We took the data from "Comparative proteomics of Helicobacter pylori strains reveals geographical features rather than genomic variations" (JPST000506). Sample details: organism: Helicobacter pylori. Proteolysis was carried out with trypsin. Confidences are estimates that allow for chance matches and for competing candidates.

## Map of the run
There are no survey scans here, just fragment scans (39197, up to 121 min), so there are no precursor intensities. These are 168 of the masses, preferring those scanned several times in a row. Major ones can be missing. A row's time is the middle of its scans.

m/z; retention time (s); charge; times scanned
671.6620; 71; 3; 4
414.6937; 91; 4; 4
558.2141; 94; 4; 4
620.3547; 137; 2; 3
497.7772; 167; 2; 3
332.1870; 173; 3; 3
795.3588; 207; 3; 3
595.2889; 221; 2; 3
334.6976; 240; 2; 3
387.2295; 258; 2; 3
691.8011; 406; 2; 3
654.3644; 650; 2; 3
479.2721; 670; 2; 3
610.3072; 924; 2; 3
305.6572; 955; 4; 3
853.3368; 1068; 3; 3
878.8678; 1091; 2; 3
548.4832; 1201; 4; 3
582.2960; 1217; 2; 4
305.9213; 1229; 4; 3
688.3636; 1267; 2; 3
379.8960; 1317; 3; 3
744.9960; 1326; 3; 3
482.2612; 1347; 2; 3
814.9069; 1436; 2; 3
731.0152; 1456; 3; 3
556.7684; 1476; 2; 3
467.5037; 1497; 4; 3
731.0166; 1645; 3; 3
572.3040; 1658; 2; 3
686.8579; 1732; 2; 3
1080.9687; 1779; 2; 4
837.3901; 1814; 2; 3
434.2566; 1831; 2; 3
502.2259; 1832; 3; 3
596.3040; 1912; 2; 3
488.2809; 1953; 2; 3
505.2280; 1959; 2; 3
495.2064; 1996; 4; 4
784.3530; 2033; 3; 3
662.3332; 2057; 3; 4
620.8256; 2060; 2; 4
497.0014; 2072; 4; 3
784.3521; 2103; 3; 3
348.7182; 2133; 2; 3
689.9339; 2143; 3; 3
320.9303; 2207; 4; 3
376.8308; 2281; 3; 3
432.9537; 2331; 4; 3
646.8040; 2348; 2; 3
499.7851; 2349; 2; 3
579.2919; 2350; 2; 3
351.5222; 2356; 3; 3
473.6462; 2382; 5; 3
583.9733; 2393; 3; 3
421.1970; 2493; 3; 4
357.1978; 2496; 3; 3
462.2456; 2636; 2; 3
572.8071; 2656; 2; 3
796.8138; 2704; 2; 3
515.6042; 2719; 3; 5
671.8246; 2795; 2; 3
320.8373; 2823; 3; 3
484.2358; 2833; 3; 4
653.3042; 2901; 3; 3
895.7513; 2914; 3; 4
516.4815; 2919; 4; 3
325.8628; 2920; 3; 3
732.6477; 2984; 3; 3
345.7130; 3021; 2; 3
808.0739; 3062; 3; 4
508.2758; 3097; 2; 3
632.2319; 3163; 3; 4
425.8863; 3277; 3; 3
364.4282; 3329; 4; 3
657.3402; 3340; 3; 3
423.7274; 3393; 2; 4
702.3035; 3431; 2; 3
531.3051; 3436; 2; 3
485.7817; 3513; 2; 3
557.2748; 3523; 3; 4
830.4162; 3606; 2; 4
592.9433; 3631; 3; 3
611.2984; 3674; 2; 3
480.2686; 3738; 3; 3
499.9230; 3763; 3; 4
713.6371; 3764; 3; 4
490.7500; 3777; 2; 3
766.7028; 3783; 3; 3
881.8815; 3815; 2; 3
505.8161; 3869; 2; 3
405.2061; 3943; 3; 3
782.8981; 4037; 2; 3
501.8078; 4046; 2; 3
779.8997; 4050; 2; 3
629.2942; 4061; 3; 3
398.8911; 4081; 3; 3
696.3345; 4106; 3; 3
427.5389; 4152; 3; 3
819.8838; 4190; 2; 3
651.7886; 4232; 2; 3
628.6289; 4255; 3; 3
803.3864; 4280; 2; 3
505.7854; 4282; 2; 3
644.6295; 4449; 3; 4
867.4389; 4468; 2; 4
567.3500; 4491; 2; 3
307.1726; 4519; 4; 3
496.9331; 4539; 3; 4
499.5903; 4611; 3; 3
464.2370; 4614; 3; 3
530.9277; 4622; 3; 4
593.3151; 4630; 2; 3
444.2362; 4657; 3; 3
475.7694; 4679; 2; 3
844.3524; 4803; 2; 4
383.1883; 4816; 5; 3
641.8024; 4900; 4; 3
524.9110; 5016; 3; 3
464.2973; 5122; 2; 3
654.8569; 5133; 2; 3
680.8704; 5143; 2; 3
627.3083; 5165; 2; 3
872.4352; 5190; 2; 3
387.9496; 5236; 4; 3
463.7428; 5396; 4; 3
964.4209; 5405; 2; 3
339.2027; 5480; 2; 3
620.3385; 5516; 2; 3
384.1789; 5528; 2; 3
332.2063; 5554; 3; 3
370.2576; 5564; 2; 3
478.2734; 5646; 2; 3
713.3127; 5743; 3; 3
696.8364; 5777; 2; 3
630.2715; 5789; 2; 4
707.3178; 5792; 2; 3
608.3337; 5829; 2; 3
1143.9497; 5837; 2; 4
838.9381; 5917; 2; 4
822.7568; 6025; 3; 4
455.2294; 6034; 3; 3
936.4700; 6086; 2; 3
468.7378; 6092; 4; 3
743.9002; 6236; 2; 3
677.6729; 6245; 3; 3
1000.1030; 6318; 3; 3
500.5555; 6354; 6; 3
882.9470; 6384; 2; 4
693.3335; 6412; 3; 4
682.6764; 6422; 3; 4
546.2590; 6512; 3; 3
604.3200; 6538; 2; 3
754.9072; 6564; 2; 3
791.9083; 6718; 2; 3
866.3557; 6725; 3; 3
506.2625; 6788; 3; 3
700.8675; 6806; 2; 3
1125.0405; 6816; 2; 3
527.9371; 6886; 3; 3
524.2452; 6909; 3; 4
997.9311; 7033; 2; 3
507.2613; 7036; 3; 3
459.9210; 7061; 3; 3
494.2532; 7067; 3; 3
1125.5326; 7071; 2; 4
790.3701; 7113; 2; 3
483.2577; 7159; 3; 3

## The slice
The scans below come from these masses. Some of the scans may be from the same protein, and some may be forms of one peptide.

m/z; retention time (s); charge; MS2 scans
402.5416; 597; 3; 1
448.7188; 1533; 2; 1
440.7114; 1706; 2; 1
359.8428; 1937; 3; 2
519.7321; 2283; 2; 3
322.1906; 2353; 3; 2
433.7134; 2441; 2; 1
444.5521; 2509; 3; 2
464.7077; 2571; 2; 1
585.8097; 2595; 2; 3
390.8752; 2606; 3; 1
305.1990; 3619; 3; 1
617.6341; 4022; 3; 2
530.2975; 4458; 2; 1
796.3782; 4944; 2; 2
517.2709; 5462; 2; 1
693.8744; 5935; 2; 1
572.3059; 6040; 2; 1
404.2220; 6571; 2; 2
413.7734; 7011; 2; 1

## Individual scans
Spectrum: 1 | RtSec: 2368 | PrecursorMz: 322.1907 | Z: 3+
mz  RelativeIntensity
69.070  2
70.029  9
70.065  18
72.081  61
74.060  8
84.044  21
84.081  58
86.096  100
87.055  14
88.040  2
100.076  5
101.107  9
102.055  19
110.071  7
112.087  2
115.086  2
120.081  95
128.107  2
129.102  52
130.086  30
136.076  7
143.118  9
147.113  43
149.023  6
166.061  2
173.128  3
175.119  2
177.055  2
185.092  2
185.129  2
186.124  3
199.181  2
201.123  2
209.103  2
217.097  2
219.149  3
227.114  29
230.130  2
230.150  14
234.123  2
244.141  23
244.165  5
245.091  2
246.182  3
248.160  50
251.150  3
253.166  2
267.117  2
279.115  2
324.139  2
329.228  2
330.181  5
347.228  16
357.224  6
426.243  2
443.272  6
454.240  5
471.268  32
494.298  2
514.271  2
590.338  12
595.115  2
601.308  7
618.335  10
Candidate peptides:
1. SRLNFVTK: 0.99
Source protein: Valine--tRNA ligase (valS, A0A7K1P145)
Peak labels: {"72.081": "V immonium", "74.060": "y1++", "84.081": "K-NH3 immonium", "86.096": "L/I immonium", "87.055": "N immonium", "101.107": "K immonium", "112.087": "R-NH3 immonium", "120.081": "F immonium", "129.102": "y1-H2O", "130.086": "y1-NH3", "147.113": "y1", "173.128": "int(VT-CO)", "201.123": "int(VT)", "227.114": "b2-NH3", "230.150": "y2-H2O", "244.141": "b2", "248.160": "y2", "329.228": "a3", "347.228": "y3", "357.224": "b3", "443.272": "a4", "454.240": "b4-NH3", "471.268": "b4", "494.298": "y4", "590.338": "a5", "601.308": "b5-NH3", "618.335": "b5"}

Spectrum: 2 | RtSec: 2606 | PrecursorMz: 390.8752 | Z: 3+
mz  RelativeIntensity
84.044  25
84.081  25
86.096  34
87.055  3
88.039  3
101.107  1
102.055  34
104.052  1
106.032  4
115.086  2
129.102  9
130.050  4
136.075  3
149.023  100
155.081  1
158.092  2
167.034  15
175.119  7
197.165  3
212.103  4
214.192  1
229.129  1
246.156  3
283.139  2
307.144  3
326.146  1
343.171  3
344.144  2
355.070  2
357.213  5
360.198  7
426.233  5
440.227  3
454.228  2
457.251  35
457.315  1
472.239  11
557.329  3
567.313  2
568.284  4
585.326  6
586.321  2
Candidate peptides:
1. KLDDLEPNAR: 0.99
Source protein: a variant or close relative of Adenylosuccinate synthetase (purA, P56137)
Peak labels: {"84.044": "E-H2O immonium", "84.081": "K-NH3 immonium", "86.096": "L/I immonium", "87.055": "N immonium", "88.039": "D immonium", "101.107": "a1", "102.055": "E immonium", "158.092": "y1-NH3", "175.119": "y1", "214.192": "a2", "229.129": "y4++", "246.156": "y2", "283.139": "int(PNA)", "343.171": "y3-NH3", "344.144": "int(LDD)", "357.213": "b3", "360.198": "y3", "440.227": "y4-NH3", "454.228": "b4-H2O", "457.251": "y4", "472.239": "b4", "557.329": "a5", "567.313": "b5-H2O", "568.284": "y5-H2O", "585.326": "b5"}

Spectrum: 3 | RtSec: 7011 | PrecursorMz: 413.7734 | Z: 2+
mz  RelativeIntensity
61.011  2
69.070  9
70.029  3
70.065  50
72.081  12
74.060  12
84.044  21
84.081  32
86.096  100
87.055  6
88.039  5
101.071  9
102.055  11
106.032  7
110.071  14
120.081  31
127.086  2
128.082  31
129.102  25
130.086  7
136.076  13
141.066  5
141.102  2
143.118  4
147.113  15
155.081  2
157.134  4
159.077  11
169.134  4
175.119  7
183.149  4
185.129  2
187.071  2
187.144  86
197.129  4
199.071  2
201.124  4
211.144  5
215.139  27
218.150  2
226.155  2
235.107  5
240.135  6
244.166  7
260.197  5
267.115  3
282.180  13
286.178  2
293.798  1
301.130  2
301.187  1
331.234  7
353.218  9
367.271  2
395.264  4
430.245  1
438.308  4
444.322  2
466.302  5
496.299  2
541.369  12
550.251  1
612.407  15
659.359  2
Candidate peptides:
1. TLAPLAIK: 0.99
Source protein: 7-carboxy-7-deazaguanine synthase (queE, A0A496JB32)
Peak labels: {"70.065": "P immonium", "74.060": "a1", "84.081": "K-NH3 immonium", "86.096": "L/I immonium", "129.102": "y1-H2O", "130.086": "y1-NH3", "147.113": "y1", "157.134": "int(LA-CO)", "183.149": "int(PL-CO)", "185.129": "int(LA)", "187.144": "a2", "197.129": "b2-H2O", "211.144": "int(PL)", "215.139": "b2", "260.197": "y2", "282.180": "int(LAP)", "286.178": "b3", "331.234": "y3", "353.218": "int(APLA)", "395.264": "int(LAPL)", "444.322": "y4", "541.369": "y5", "612.407": "y6"}

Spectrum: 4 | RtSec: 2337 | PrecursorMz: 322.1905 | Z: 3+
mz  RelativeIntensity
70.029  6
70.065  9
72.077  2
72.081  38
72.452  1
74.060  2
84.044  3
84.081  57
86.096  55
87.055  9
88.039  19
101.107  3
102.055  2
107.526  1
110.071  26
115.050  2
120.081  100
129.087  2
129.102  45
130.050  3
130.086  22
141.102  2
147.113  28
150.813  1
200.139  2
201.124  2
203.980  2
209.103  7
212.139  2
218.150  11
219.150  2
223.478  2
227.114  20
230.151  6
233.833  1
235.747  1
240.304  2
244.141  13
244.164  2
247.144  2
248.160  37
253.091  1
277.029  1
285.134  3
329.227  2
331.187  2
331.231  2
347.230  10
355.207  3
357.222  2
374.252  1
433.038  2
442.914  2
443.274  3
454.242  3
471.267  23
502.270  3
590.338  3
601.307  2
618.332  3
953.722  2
The same precursor as scan 1. Recurring here: that scan's b2, b3, b4, b5, y1, y1++, y2 and y3.
Candidate peptides:
1. SRLNFVTK: 0.99
Source protein: Valine--tRNA ligase (valS, A0A7K1P145)
Peak labels: {"72.081": "V immonium", "74.060": "y1++", "84.081": "K-NH3 immonium", "86.096": "L/I immonium", "87.055": "N immonium", "101.107": "K immonium", "120.081": "F immonium", "129.102": "y1-H2O", "130.086": "y1-NH3", "147.113": "y1", "201.124": "int(VT)", "219.150": "int(FV-CO)", "227.114": "b2-NH3", "230.151": "y2-H2O", "244.141": "b2", "247.144": "int(FV)", "248.160": "y2", "329.227": "a3", "347.230": "y3", "357.222": "b3", "443.274": "a4", "454.242": "b4-NH3", "471.267": "b4", "590.338": "a5", "601.307": "b5-NH3", "618.332": "b5"}

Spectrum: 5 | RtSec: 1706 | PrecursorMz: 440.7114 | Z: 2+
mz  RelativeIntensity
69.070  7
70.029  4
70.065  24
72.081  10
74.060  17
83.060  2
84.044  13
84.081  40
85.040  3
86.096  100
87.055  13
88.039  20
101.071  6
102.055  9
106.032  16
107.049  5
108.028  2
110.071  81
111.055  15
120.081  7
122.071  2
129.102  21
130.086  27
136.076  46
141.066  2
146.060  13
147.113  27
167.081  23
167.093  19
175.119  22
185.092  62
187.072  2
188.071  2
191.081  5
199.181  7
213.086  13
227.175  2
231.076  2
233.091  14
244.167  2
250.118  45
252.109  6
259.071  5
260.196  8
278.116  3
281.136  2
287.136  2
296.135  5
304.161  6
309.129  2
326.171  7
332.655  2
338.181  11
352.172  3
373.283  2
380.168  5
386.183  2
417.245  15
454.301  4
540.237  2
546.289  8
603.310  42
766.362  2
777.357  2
Candidate peptides:
1. NYGELER: 0.99
Source protein: Sodium:calcium antiporter (BB468_04475, A0AB36S3F7)
Peak labels: {"84.044": "E-H2O immonium", "86.096": "L/I immonium", "87.055": "a1", "102.055": "E immonium", "136.076": "Y immonium", "175.119": "y1", "250.118": "a2", "278.116": "b2", "287.136": "y2-NH3", "304.161": "y2", "417.245": "y3", "546.289": "y4", "603.310": "y5"}

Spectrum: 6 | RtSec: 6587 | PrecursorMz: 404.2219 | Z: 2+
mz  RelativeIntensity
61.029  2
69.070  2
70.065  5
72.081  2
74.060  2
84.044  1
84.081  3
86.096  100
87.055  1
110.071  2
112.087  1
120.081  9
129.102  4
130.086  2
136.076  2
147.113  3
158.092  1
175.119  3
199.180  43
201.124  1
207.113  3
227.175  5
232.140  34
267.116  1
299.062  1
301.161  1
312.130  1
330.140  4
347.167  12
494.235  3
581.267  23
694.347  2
Candidate peptides:
1. LISGDFR: 0.95
Source protein: Toprim domain-containing protein (RGC53_08000, A0AAW8XJT6)
Peak labels: {"86.096": "L/I immonium", "112.087": "R-NH3 immonium", "120.081": "F immonium", "158.092": "y1-NH3", "175.119": "y1", "199.180": "a2", "201.124": "int(IS)", "227.175": "b2", "494.235": "y4", "581.267": "y5", "694.347": "y6"}

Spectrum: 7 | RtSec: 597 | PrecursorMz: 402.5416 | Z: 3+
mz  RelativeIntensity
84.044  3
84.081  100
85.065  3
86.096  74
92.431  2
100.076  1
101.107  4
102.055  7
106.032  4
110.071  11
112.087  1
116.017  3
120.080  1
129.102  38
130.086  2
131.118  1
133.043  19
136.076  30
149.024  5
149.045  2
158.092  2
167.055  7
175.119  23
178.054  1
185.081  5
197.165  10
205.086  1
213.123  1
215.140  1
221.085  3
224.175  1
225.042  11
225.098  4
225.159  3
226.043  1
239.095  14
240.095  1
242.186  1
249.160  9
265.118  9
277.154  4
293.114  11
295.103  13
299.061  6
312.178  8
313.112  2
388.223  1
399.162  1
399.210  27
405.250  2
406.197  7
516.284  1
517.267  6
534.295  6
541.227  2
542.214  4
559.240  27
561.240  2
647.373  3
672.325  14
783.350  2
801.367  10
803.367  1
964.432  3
Candidate peptides:
1. KIYEIC[+57.0215]SHR: 0.99
Source protein: Valine--tRNA ligase (valS, A0A7K1P145)
Peak labels: {"84.044": "E-H2O immonium", "84.081": "K-NH3 immonium", "86.096": "L/I immonium", "101.107": "a1", "102.055": "E immonium", "110.071": "H immonium", "112.087": "R-NH3 immonium", "133.043": "C(cam) immonium", "136.076": "Y immonium", "158.092": "y1-NH3", "175.119": "y1", "224.175": "b2-H2O", "225.098": "int(SH)", "225.159": "b2-NH3", "242.186": "b2", "249.160": "int(IY-CO)", "265.118": "int(YE-CO)", "277.154": "int(IY)", "293.114": "int(YE)", "312.178": "y2", "388.223": "b3-NH3", "399.210": "y3", "405.250": "b3", "406.197": "int(IYE)", "516.284": "b4-H2O", "517.267": "b4-NH3", "534.295": "b4", "541.227": "y4-H2O", "542.214": "y4-NH3", "559.240": "y4", "647.373": "b5", "672.325": "y5", "783.350": "y6-H2O", "801.367": "y6", "964.432": "y7"}

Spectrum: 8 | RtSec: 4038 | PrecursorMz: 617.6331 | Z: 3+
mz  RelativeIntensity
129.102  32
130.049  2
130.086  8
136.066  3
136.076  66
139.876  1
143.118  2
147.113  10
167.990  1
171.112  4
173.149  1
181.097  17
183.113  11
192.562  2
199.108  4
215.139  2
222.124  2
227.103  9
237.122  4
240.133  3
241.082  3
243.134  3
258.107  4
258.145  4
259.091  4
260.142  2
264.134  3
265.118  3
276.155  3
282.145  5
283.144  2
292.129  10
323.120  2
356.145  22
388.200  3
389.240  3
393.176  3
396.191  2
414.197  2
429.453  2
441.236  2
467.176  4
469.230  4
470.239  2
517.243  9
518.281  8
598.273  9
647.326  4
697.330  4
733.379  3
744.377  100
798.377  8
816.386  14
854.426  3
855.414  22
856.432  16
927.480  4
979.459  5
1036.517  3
Candidate peptides:
1. MKQEPTTYQPEEIEK: 0.99
Source protein: Valine--tRNA ligase (valS, A0A7K1P145)
Peak labels: {"129.102": "y1-H2O", "130.086": "y1-NH3", "136.076": "Y immonium", "147.113": "y1", "171.112": "int(PT-CO)", "181.097": "int(PT-H2O)", "199.108": "int(PT)", "215.139": "int(EI-CO)", "227.103": "int(EP)", "237.122": "int(TY-CO)", "241.082": "int(EE-H2O)", "243.134": "int(EI)", "258.107": "int(QE)", "258.145": "y2-H2O", "259.091": "int(EE)", "260.142": "b2", "264.134": "int(YQ-CO)", "265.118": "int(TY)", "276.155": "y2", "292.129": "int(YQ)", "356.145": "int(PEE)", "388.200": "b3", "389.240": "y3", "393.176": "int(TYQ)", "469.230": "int(PEEI)", "517.243": "b4", "518.281": "y4", "598.273": "int(PEEIE)", "647.326": "y5", "697.330": "b6-H2O", "744.377": "y6", "798.377": "b7-H2O", "816.386": "b7", "854.426": "y7-H2O", "855.414": "y7-NH3", "979.459": "b8"}

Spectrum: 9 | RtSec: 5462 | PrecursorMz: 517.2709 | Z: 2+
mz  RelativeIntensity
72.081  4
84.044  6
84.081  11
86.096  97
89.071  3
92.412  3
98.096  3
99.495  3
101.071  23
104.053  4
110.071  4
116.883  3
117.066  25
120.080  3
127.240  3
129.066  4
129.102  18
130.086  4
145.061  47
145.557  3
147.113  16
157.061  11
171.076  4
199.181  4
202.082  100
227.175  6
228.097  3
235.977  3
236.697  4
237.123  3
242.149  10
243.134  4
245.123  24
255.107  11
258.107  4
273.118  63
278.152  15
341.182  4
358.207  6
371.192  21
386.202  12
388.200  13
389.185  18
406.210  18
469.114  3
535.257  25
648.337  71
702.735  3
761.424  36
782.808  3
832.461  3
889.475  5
Candidate peptides:
1. SGGAILEQMK: 0.99
Source protein: Valine--tRNA ligase (valS, A0A7K1P145)
Peak labels: {"84.044": "E-H2O immonium", "84.081": "K-NH3 immonium", "86.096": "L/I immonium", "101.071": "Q immonium", "104.053": "M immonium", "117.066": "a2", "129.066": "int(GA)", "129.102": "y1-H2O", "130.086": "y1-NH3", "145.061": "b2", "147.113": "y1", "199.181": "int(IL-CO)", "202.082": "b3", "227.175": "int(IL)", "242.149": "int(GAI)", "243.134": "int(LE)", "245.123": "a4", "255.107": "b4-H2O", "258.107": "int(EQ)", "273.118": "b4", "278.152": "y2", "358.207": "a5", "371.192": "int(LEQ)", "386.202": "b5", "388.200": "y3-H2O", "389.185": "y3-NH3", "406.210": "y3", "535.257": "y4", "648.337": "y5", "761.424": "y6", "832.461": "y7", "889.475": "y8"}

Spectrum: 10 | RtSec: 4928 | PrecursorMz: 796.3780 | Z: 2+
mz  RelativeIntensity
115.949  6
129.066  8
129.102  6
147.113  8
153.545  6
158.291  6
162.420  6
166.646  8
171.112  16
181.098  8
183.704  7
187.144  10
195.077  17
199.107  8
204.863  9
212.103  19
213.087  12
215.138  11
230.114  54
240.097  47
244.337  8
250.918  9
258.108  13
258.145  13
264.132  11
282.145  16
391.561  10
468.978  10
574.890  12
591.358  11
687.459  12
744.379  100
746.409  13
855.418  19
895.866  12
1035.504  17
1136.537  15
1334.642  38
Compared with scan 8, the neutral mass is about 259.14 Da lighter. Shared peaks include scan 8's y1 and y6. Moved by the same mass: scan 8's b4 to 258.108 (b2 here).
Candidate peptides:
1. QEPTTYQPEEIEK: 0.90
Source protein: Valine--tRNA ligase (valS, A0A7K1P145)
Peak labels: {"129.102": "y1-H2O", "147.113": "y1", "171.112": "int(PT-CO)", "181.098": "int(PT-H2O)", "199.107": "int(PT)", "230.114": "a2", "240.097": "b2-H2O", "258.108": "b2", "258.145": "y2-H2O", "744.379": "y6", "855.418": "y7-NH3", "1035.504": "y8", "1136.537": "y9", "1334.642": "y11"}

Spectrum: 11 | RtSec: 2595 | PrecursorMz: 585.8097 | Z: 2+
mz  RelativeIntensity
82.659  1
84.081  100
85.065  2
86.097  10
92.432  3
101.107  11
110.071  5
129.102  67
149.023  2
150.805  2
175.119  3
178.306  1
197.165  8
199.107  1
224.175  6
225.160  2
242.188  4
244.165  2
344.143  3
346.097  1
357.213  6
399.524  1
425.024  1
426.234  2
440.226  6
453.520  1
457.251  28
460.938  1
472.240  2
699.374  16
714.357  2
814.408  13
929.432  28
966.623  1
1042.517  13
Same neutral mass as scan 2, in a different charge state and at about the same time. Shared peaks include scan 2's b3, b4, y1 and y4.
Candidate peptides:
1. KLDDLEPNAR: 0.99
Source protein: a variant or close relative of Adenylosuccinate synthetase (purA, P56137)
Peak labels: {"84.081": "K-NH3 immonium", "86.097": "L/I immonium", "101.107": "a1", "175.119": "y1", "224.175": "b2-H2O", "225.160": "b2-NH3", "242.188": "b2", "344.143": "int(LDD)", "357.213": "b3", "440.226": "y4-NH3", "457.251": "y4", "472.240": "b4", "699.374": "y6", "814.408": "y7", "929.432": "y8", "1042.517": "y9"}

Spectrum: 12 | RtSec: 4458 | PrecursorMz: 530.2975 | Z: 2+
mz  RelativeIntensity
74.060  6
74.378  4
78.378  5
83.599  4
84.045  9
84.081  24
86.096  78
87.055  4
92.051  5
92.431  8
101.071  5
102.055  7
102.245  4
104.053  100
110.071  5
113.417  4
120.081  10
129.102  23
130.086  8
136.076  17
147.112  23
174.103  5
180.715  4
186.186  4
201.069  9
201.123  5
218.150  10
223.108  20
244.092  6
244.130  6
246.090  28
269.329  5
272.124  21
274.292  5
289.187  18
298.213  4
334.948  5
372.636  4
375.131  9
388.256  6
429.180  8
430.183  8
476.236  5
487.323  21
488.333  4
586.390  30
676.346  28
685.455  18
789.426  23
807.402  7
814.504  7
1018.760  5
Candidate peptides:
1. MNEVVVVAAK: 0.99
Source protein: Acetyl-CoA C-acetyltransferase (RGC63_03785, A0AAW9KUR1)
Peak labels: {"84.045": "E-H2O immonium", "84.081": "K-NH3 immonium", "87.055": "N immonium", "102.055": "E immonium", "104.053": "M immonium", "129.102": "y1-H2O", "130.086": "y1-NH3", "147.112": "y1", "201.123": "y2-NH3", "218.150": "y2", "244.092": "int(NE)", "246.090": "b2", "289.187": "y3", "298.213": "int(VVV)", "375.131": "b3", "388.256": "y4", "487.323": "y5", "586.390": "y6", "685.455": "y7", "814.504": "y8"}

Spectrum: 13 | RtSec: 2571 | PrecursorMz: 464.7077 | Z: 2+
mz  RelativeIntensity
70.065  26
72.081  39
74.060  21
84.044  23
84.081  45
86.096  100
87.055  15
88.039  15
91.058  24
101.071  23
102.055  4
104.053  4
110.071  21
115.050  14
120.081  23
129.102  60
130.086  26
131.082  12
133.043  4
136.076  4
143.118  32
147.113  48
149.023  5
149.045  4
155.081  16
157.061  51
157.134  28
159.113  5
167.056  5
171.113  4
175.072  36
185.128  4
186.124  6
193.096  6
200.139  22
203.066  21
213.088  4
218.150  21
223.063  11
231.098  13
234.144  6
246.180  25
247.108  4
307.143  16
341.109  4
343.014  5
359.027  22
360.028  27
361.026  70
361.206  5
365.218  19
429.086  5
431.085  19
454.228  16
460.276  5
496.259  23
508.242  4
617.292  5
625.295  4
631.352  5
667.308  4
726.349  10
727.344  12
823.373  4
Candidate peptides:
1. SDTEMFAK: 0.99
Source protein: Glutamate-1-semialdehyde 2,1-aminomutase (hemL, P56115)
Peak labels: {"74.060": "T immonium", "84.044": "E-H2O immonium", "84.081": "K-NH3 immonium", "88.039": "D immonium", "102.055": "E immonium", "104.053": "M immonium", "120.081": "F immonium", "129.102": "y1-H2O", "130.086": "y1-NH3", "147.113": "y1", "175.072": "a2", "200.139": "y2-H2O", "203.066": "b2", "218.150": "y2", "365.218": "y3", "496.259": "y4", "625.295": "y5", "726.349": "y6", "823.373": "y7-H2O"}

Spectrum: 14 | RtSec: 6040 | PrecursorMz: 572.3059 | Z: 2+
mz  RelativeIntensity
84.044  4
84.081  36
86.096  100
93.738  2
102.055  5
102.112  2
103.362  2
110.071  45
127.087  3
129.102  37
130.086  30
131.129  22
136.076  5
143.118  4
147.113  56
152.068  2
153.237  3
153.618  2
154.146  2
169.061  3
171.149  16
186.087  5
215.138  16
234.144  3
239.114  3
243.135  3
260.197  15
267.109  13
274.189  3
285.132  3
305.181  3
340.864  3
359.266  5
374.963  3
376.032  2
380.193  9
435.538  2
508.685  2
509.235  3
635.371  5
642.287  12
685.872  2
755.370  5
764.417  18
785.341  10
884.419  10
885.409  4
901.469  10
Candidate peptides:
1. LEHEFEVIK: 0.99
Source protein: Valine--tRNA ligase (valS, A0A7K1P145)
Peak labels: {"84.044": "E-H2O immonium", "84.081": "K-NH3 immonium", "86.096": "L/I immonium", "102.055": "E immonium", "110.071": "H immonium", "129.102": "y1-H2O", "130.086": "y1-NH3", "147.113": "y1", "215.138": "a2", "239.114": "int(EH-CO)", "243.135": "b2", "260.197": "y2", "267.109": "int(EH)", "359.266": "y3", "380.193": "b3", "509.235": "b4", "635.371": "y5", "764.417": "y6", "785.341": "b6", "884.419": "b7", "901.469": "y7"}

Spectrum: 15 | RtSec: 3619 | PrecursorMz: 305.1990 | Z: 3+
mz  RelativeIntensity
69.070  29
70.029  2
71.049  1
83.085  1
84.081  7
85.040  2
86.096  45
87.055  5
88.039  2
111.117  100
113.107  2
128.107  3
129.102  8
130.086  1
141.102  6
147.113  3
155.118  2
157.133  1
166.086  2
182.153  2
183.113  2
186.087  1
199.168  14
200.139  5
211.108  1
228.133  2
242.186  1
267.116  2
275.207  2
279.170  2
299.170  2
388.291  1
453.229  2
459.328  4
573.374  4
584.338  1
Candidate peptides:
1. NIINALKK: 0.99
Source protein: Glutamate-1-semialdehyde 2,1-aminomutase (hemL, P56115)
Peak labels: {"84.081": "K-NH3 immonium", "86.096": "L/I immonium", "87.055": "a1", "129.102": "y1-H2O", "130.086": "y1-NH3", "147.113": "y1", "200.139": "a2", "211.108": "b2-NH3", "228.133": "b2", "275.207": "y2", "299.170": "int(INA)", "388.291": "y3", "459.328": "y4", "573.374": "y5"}

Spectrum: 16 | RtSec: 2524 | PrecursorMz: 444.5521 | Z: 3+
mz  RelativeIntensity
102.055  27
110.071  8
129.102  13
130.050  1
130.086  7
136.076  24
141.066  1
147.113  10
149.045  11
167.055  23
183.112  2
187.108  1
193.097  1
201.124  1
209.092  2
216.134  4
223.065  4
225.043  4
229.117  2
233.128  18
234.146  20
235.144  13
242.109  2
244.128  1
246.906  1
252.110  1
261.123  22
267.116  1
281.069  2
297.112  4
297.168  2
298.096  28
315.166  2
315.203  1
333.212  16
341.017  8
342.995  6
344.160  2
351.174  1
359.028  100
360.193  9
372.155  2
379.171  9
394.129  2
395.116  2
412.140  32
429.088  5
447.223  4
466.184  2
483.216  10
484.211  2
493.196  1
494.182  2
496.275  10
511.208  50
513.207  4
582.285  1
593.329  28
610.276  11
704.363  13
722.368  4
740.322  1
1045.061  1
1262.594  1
Candidate peptides:
1. C[+57.0215]HNVVEPYVSK: 0.99
Source protein: Valine--tRNA ligase (valS, A0A7K1P145)
Peak labels: {"102.055": "E immonium", "110.071": "H immonium", "129.102": "y1-H2O", "130.086": "y1-NH3", "136.076": "Y immonium", "147.113": "y1", "187.108": "int(VS)", "201.124": "int(VE-CO)", "216.134": "y2-H2O", "229.117": "int(VE)", "233.128": "int(PY-CO)", "234.146": "y2", "252.110": "int(HN)", "261.123": "int(PY)", "297.168": "y5++", "298.096": "b2", "315.203": "y3-H2O", "333.212": "y3", "360.193": "int(PYV)", "394.129": "b3-H2O", "395.116": "b3-NH3", "412.140": "b3", "447.223": "int(PYVS)", "483.216": "a4", "493.196": "b4-H2O", "494.182": "b4-NH3", "496.275": "y4", "511.208": "b4", "582.285": "a5", "593.329": "y5", "610.276": "b5", "704.363": "y6-H2O", "722.368": "y6"}

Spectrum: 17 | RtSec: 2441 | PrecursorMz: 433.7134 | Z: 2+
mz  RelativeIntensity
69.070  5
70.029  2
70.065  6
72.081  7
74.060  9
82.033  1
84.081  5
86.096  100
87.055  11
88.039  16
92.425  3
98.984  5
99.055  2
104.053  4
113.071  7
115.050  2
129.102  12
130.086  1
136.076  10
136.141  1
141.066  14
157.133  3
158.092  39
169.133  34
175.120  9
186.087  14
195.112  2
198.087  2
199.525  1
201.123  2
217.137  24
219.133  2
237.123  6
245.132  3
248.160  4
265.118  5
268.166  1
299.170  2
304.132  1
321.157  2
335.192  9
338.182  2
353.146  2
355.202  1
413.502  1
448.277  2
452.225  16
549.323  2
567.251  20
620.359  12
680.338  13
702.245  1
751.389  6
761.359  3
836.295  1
Candidate peptides:
1. NALDNYR at M+1: 0.95
Source protein: Valine--tRNA ligase (valS, A0A7K1P145)
Peak labels: {"86.096": "L/I immonium", "87.055": "a1", "88.039": "D immonium", "136.076": "Y immonium", "158.092": "a2", "175.120": "y1", "186.087": "b2", "299.170": "b3", "321.157": "y2-NH3", "338.182": "y2", "452.225": "y3", "567.251": "y4", "680.338": "y5"}

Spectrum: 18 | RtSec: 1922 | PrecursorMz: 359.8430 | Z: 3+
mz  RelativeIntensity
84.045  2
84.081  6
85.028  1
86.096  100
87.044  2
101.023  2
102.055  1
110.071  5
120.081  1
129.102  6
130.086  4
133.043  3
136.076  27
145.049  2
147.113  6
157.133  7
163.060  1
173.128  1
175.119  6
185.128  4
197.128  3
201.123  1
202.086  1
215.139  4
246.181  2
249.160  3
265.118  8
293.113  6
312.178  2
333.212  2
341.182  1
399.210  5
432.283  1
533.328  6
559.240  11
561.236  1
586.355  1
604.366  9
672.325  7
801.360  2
Against scan 7, this peptide measures about 128.10 Da lighter. Shared peaks include scan 7's y1, y2, y3, y4, y5 and y6.
Candidate peptides:
1. IYEIC[+57.0215]SHR: 0.99
Source protein: Valine--tRNA ligase (valS, A0A7K1P145)
Peak labels: {"84.045": "E-H2O immonium", "86.096": "L/I immonium", "102.055": "E immonium", "110.071": "H immonium", "133.043": "C(cam) immonium", "136.076": "Y immonium", "175.119": "y1", "249.160": "a2", "265.118": "int(YE-CO)", "293.113": "int(YE)", "312.178": "y2", "399.210": "y3", "559.240": "y4", "672.325": "y5", "801.360": "y6"}

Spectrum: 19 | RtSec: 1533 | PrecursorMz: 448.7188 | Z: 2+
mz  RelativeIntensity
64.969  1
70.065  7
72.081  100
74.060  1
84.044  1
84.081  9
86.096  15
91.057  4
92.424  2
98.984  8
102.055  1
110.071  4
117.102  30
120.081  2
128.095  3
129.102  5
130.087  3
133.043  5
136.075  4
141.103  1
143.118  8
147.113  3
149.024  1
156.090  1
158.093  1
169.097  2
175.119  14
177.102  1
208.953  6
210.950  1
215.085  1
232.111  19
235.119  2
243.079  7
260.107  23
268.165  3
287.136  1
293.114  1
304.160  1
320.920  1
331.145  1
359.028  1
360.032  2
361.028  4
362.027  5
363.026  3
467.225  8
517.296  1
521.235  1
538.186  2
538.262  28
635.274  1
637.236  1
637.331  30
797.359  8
Candidate peptides:
1. VC[+57.0215]VAYER: 0.99
Source protein: Adenylosuccinate synthetase (purA, P56137)
Peak labels: {"72.081": "V immonium", "84.044": "E-H2O immonium", "102.055": "E immonium", "133.043": "C(cam) immonium", "136.075": "Y immonium", "158.093": "y1-NH3", "175.119": "y1", "232.111": "a2", "260.107": "b2", "287.136": "y2-NH3", "293.114": "int(YE)", "304.160": "y2", "331.145": "int(C[+57.0215]VA)", "467.225": "y3", "521.235": "y4-NH3", "538.262": "y4", "637.331": "y5", "797.359": "y6"}

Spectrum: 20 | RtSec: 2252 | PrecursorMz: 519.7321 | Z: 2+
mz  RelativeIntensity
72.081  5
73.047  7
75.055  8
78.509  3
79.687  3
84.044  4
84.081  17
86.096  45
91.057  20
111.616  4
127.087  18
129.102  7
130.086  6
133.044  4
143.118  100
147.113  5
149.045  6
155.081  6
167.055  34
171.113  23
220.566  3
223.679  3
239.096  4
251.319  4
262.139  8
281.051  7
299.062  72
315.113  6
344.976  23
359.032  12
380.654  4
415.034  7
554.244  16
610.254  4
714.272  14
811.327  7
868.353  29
Candidate peptides:
1. GIGPC[+57.0215]YEDK: 0.99
Source protein: Adenylosuccinate synthetase (purA, P56137)
Peak labels: {"84.044": "E-H2O immonium", "84.081": "K-NH3 immonium", "86.096": "L/I immonium", "127.087": "int(GP-CO)", "129.102": "y1-H2O", "130.086": "y1-NH3", "133.044": "C(cam) immonium", "143.118": "a2", "147.113": "y1", "155.081": "int(GP)", "171.113": "b2", "262.139": "y2", "315.113": "int(GPC[+57.0215])", "554.244": "y4", "714.272": "y5", "811.327": "y6", "868.353": "y7"}

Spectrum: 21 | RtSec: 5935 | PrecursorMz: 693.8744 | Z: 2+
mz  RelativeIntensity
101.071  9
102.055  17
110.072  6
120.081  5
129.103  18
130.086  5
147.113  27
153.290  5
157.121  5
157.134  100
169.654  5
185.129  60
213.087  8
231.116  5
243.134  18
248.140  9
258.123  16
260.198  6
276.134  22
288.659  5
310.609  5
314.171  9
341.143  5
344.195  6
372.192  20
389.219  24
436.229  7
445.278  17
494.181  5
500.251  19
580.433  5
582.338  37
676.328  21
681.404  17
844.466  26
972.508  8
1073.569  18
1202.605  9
Candidate peptides:
1. ALETQYVHNALK: 0.99
Source protein: Sodium:calcium antiporter (BB468_04475, A0AB36S3F7)
Peak labels: {"101.071": "Q immonium", "102.055": "E immonium", "110.072": "H immonium", "129.103": "y1-H2O", "130.086": "y1-NH3", "147.113": "y1", "157.134": "a2", "185.129": "b2", "243.134": "int(LE)", "260.198": "y2", "314.171": "b3", "436.229": "int(HNAL)", "445.278": "y4", "582.338": "y5", "681.404": "y6", "844.466": "y7", "1073.569": "y9", "1202.605": "y10"}

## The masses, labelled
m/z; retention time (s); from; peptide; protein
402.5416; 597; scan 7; KIYEIC[+57.0215]SHR; valS
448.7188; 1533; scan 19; VC[+57.0215]VAYER; purA
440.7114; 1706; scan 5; NYGELER; Sodium:calcium antiporter (A0AB36S3F7)
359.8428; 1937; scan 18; IYEIC[+57.0215]SHR; valS
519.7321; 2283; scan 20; GIGPC[+57.0215]YEDK; purA
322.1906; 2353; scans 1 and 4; SRLNFVTK; valS
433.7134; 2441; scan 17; NALDNYR at M+1; valS
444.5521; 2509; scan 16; C[+57.0215]HNVVEPYVSK; valS
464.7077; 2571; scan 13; SDTEMFAK; hemL
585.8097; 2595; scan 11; KLDDLEPNAR; a variant or close relative of purA
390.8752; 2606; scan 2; KLDDLEPNAR; a variant or close relative of purA
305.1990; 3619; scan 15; NIINALKK; hemL
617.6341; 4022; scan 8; MKQEPTTYQPEEIEK; valS
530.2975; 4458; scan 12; MNEVVVVAAK; Acetyl-CoA C-acetyltransferase (A0AAW9KUR1)
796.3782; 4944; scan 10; QEPTTYQPEEIEK; valS
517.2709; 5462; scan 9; SGGAILEQMK; valS
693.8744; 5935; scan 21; ALETQYVHNALK; Sodium:calcium antiporter (A0AB36S3F7)
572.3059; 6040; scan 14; LEHEFEVIK; valS
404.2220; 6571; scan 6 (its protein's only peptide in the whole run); LISGDFR; Toprim domain-containing protein (A0AAW8XJT6) (rests on one peptide)
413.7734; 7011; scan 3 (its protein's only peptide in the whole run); TLAPLAIK; queE (rests on one peptide)

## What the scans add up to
- Scans 1, 4, 7, 8, 9, 10, 14, 16, 17 and 18: 9 peptides of Valine--tRNA ligase (valS, A0A7K1P145). These scans cover residues 3-26, 129-138, 353-363, 620-627, 631-637 and 723-731 of its 874 residues.
- Scans 2, 11, 19 and 20: 3 peptides of Adenylosuccinate synthetase (purA, P56137) or of its close relatives.
- Scans 5 and 21: 2 peptides of Sodium:calcium antiporter (BB468_04475, A0AB36S3F7). These scans cover residues 382-393 and 505-511 of its 522 residues.
- Scans 13 and 15: 2 peptides of Glutamate-1-semialdehyde 2,1-aminomutase (hemL, P56115). These scans cover residues 76-83 and 374-381 of its 430 residues.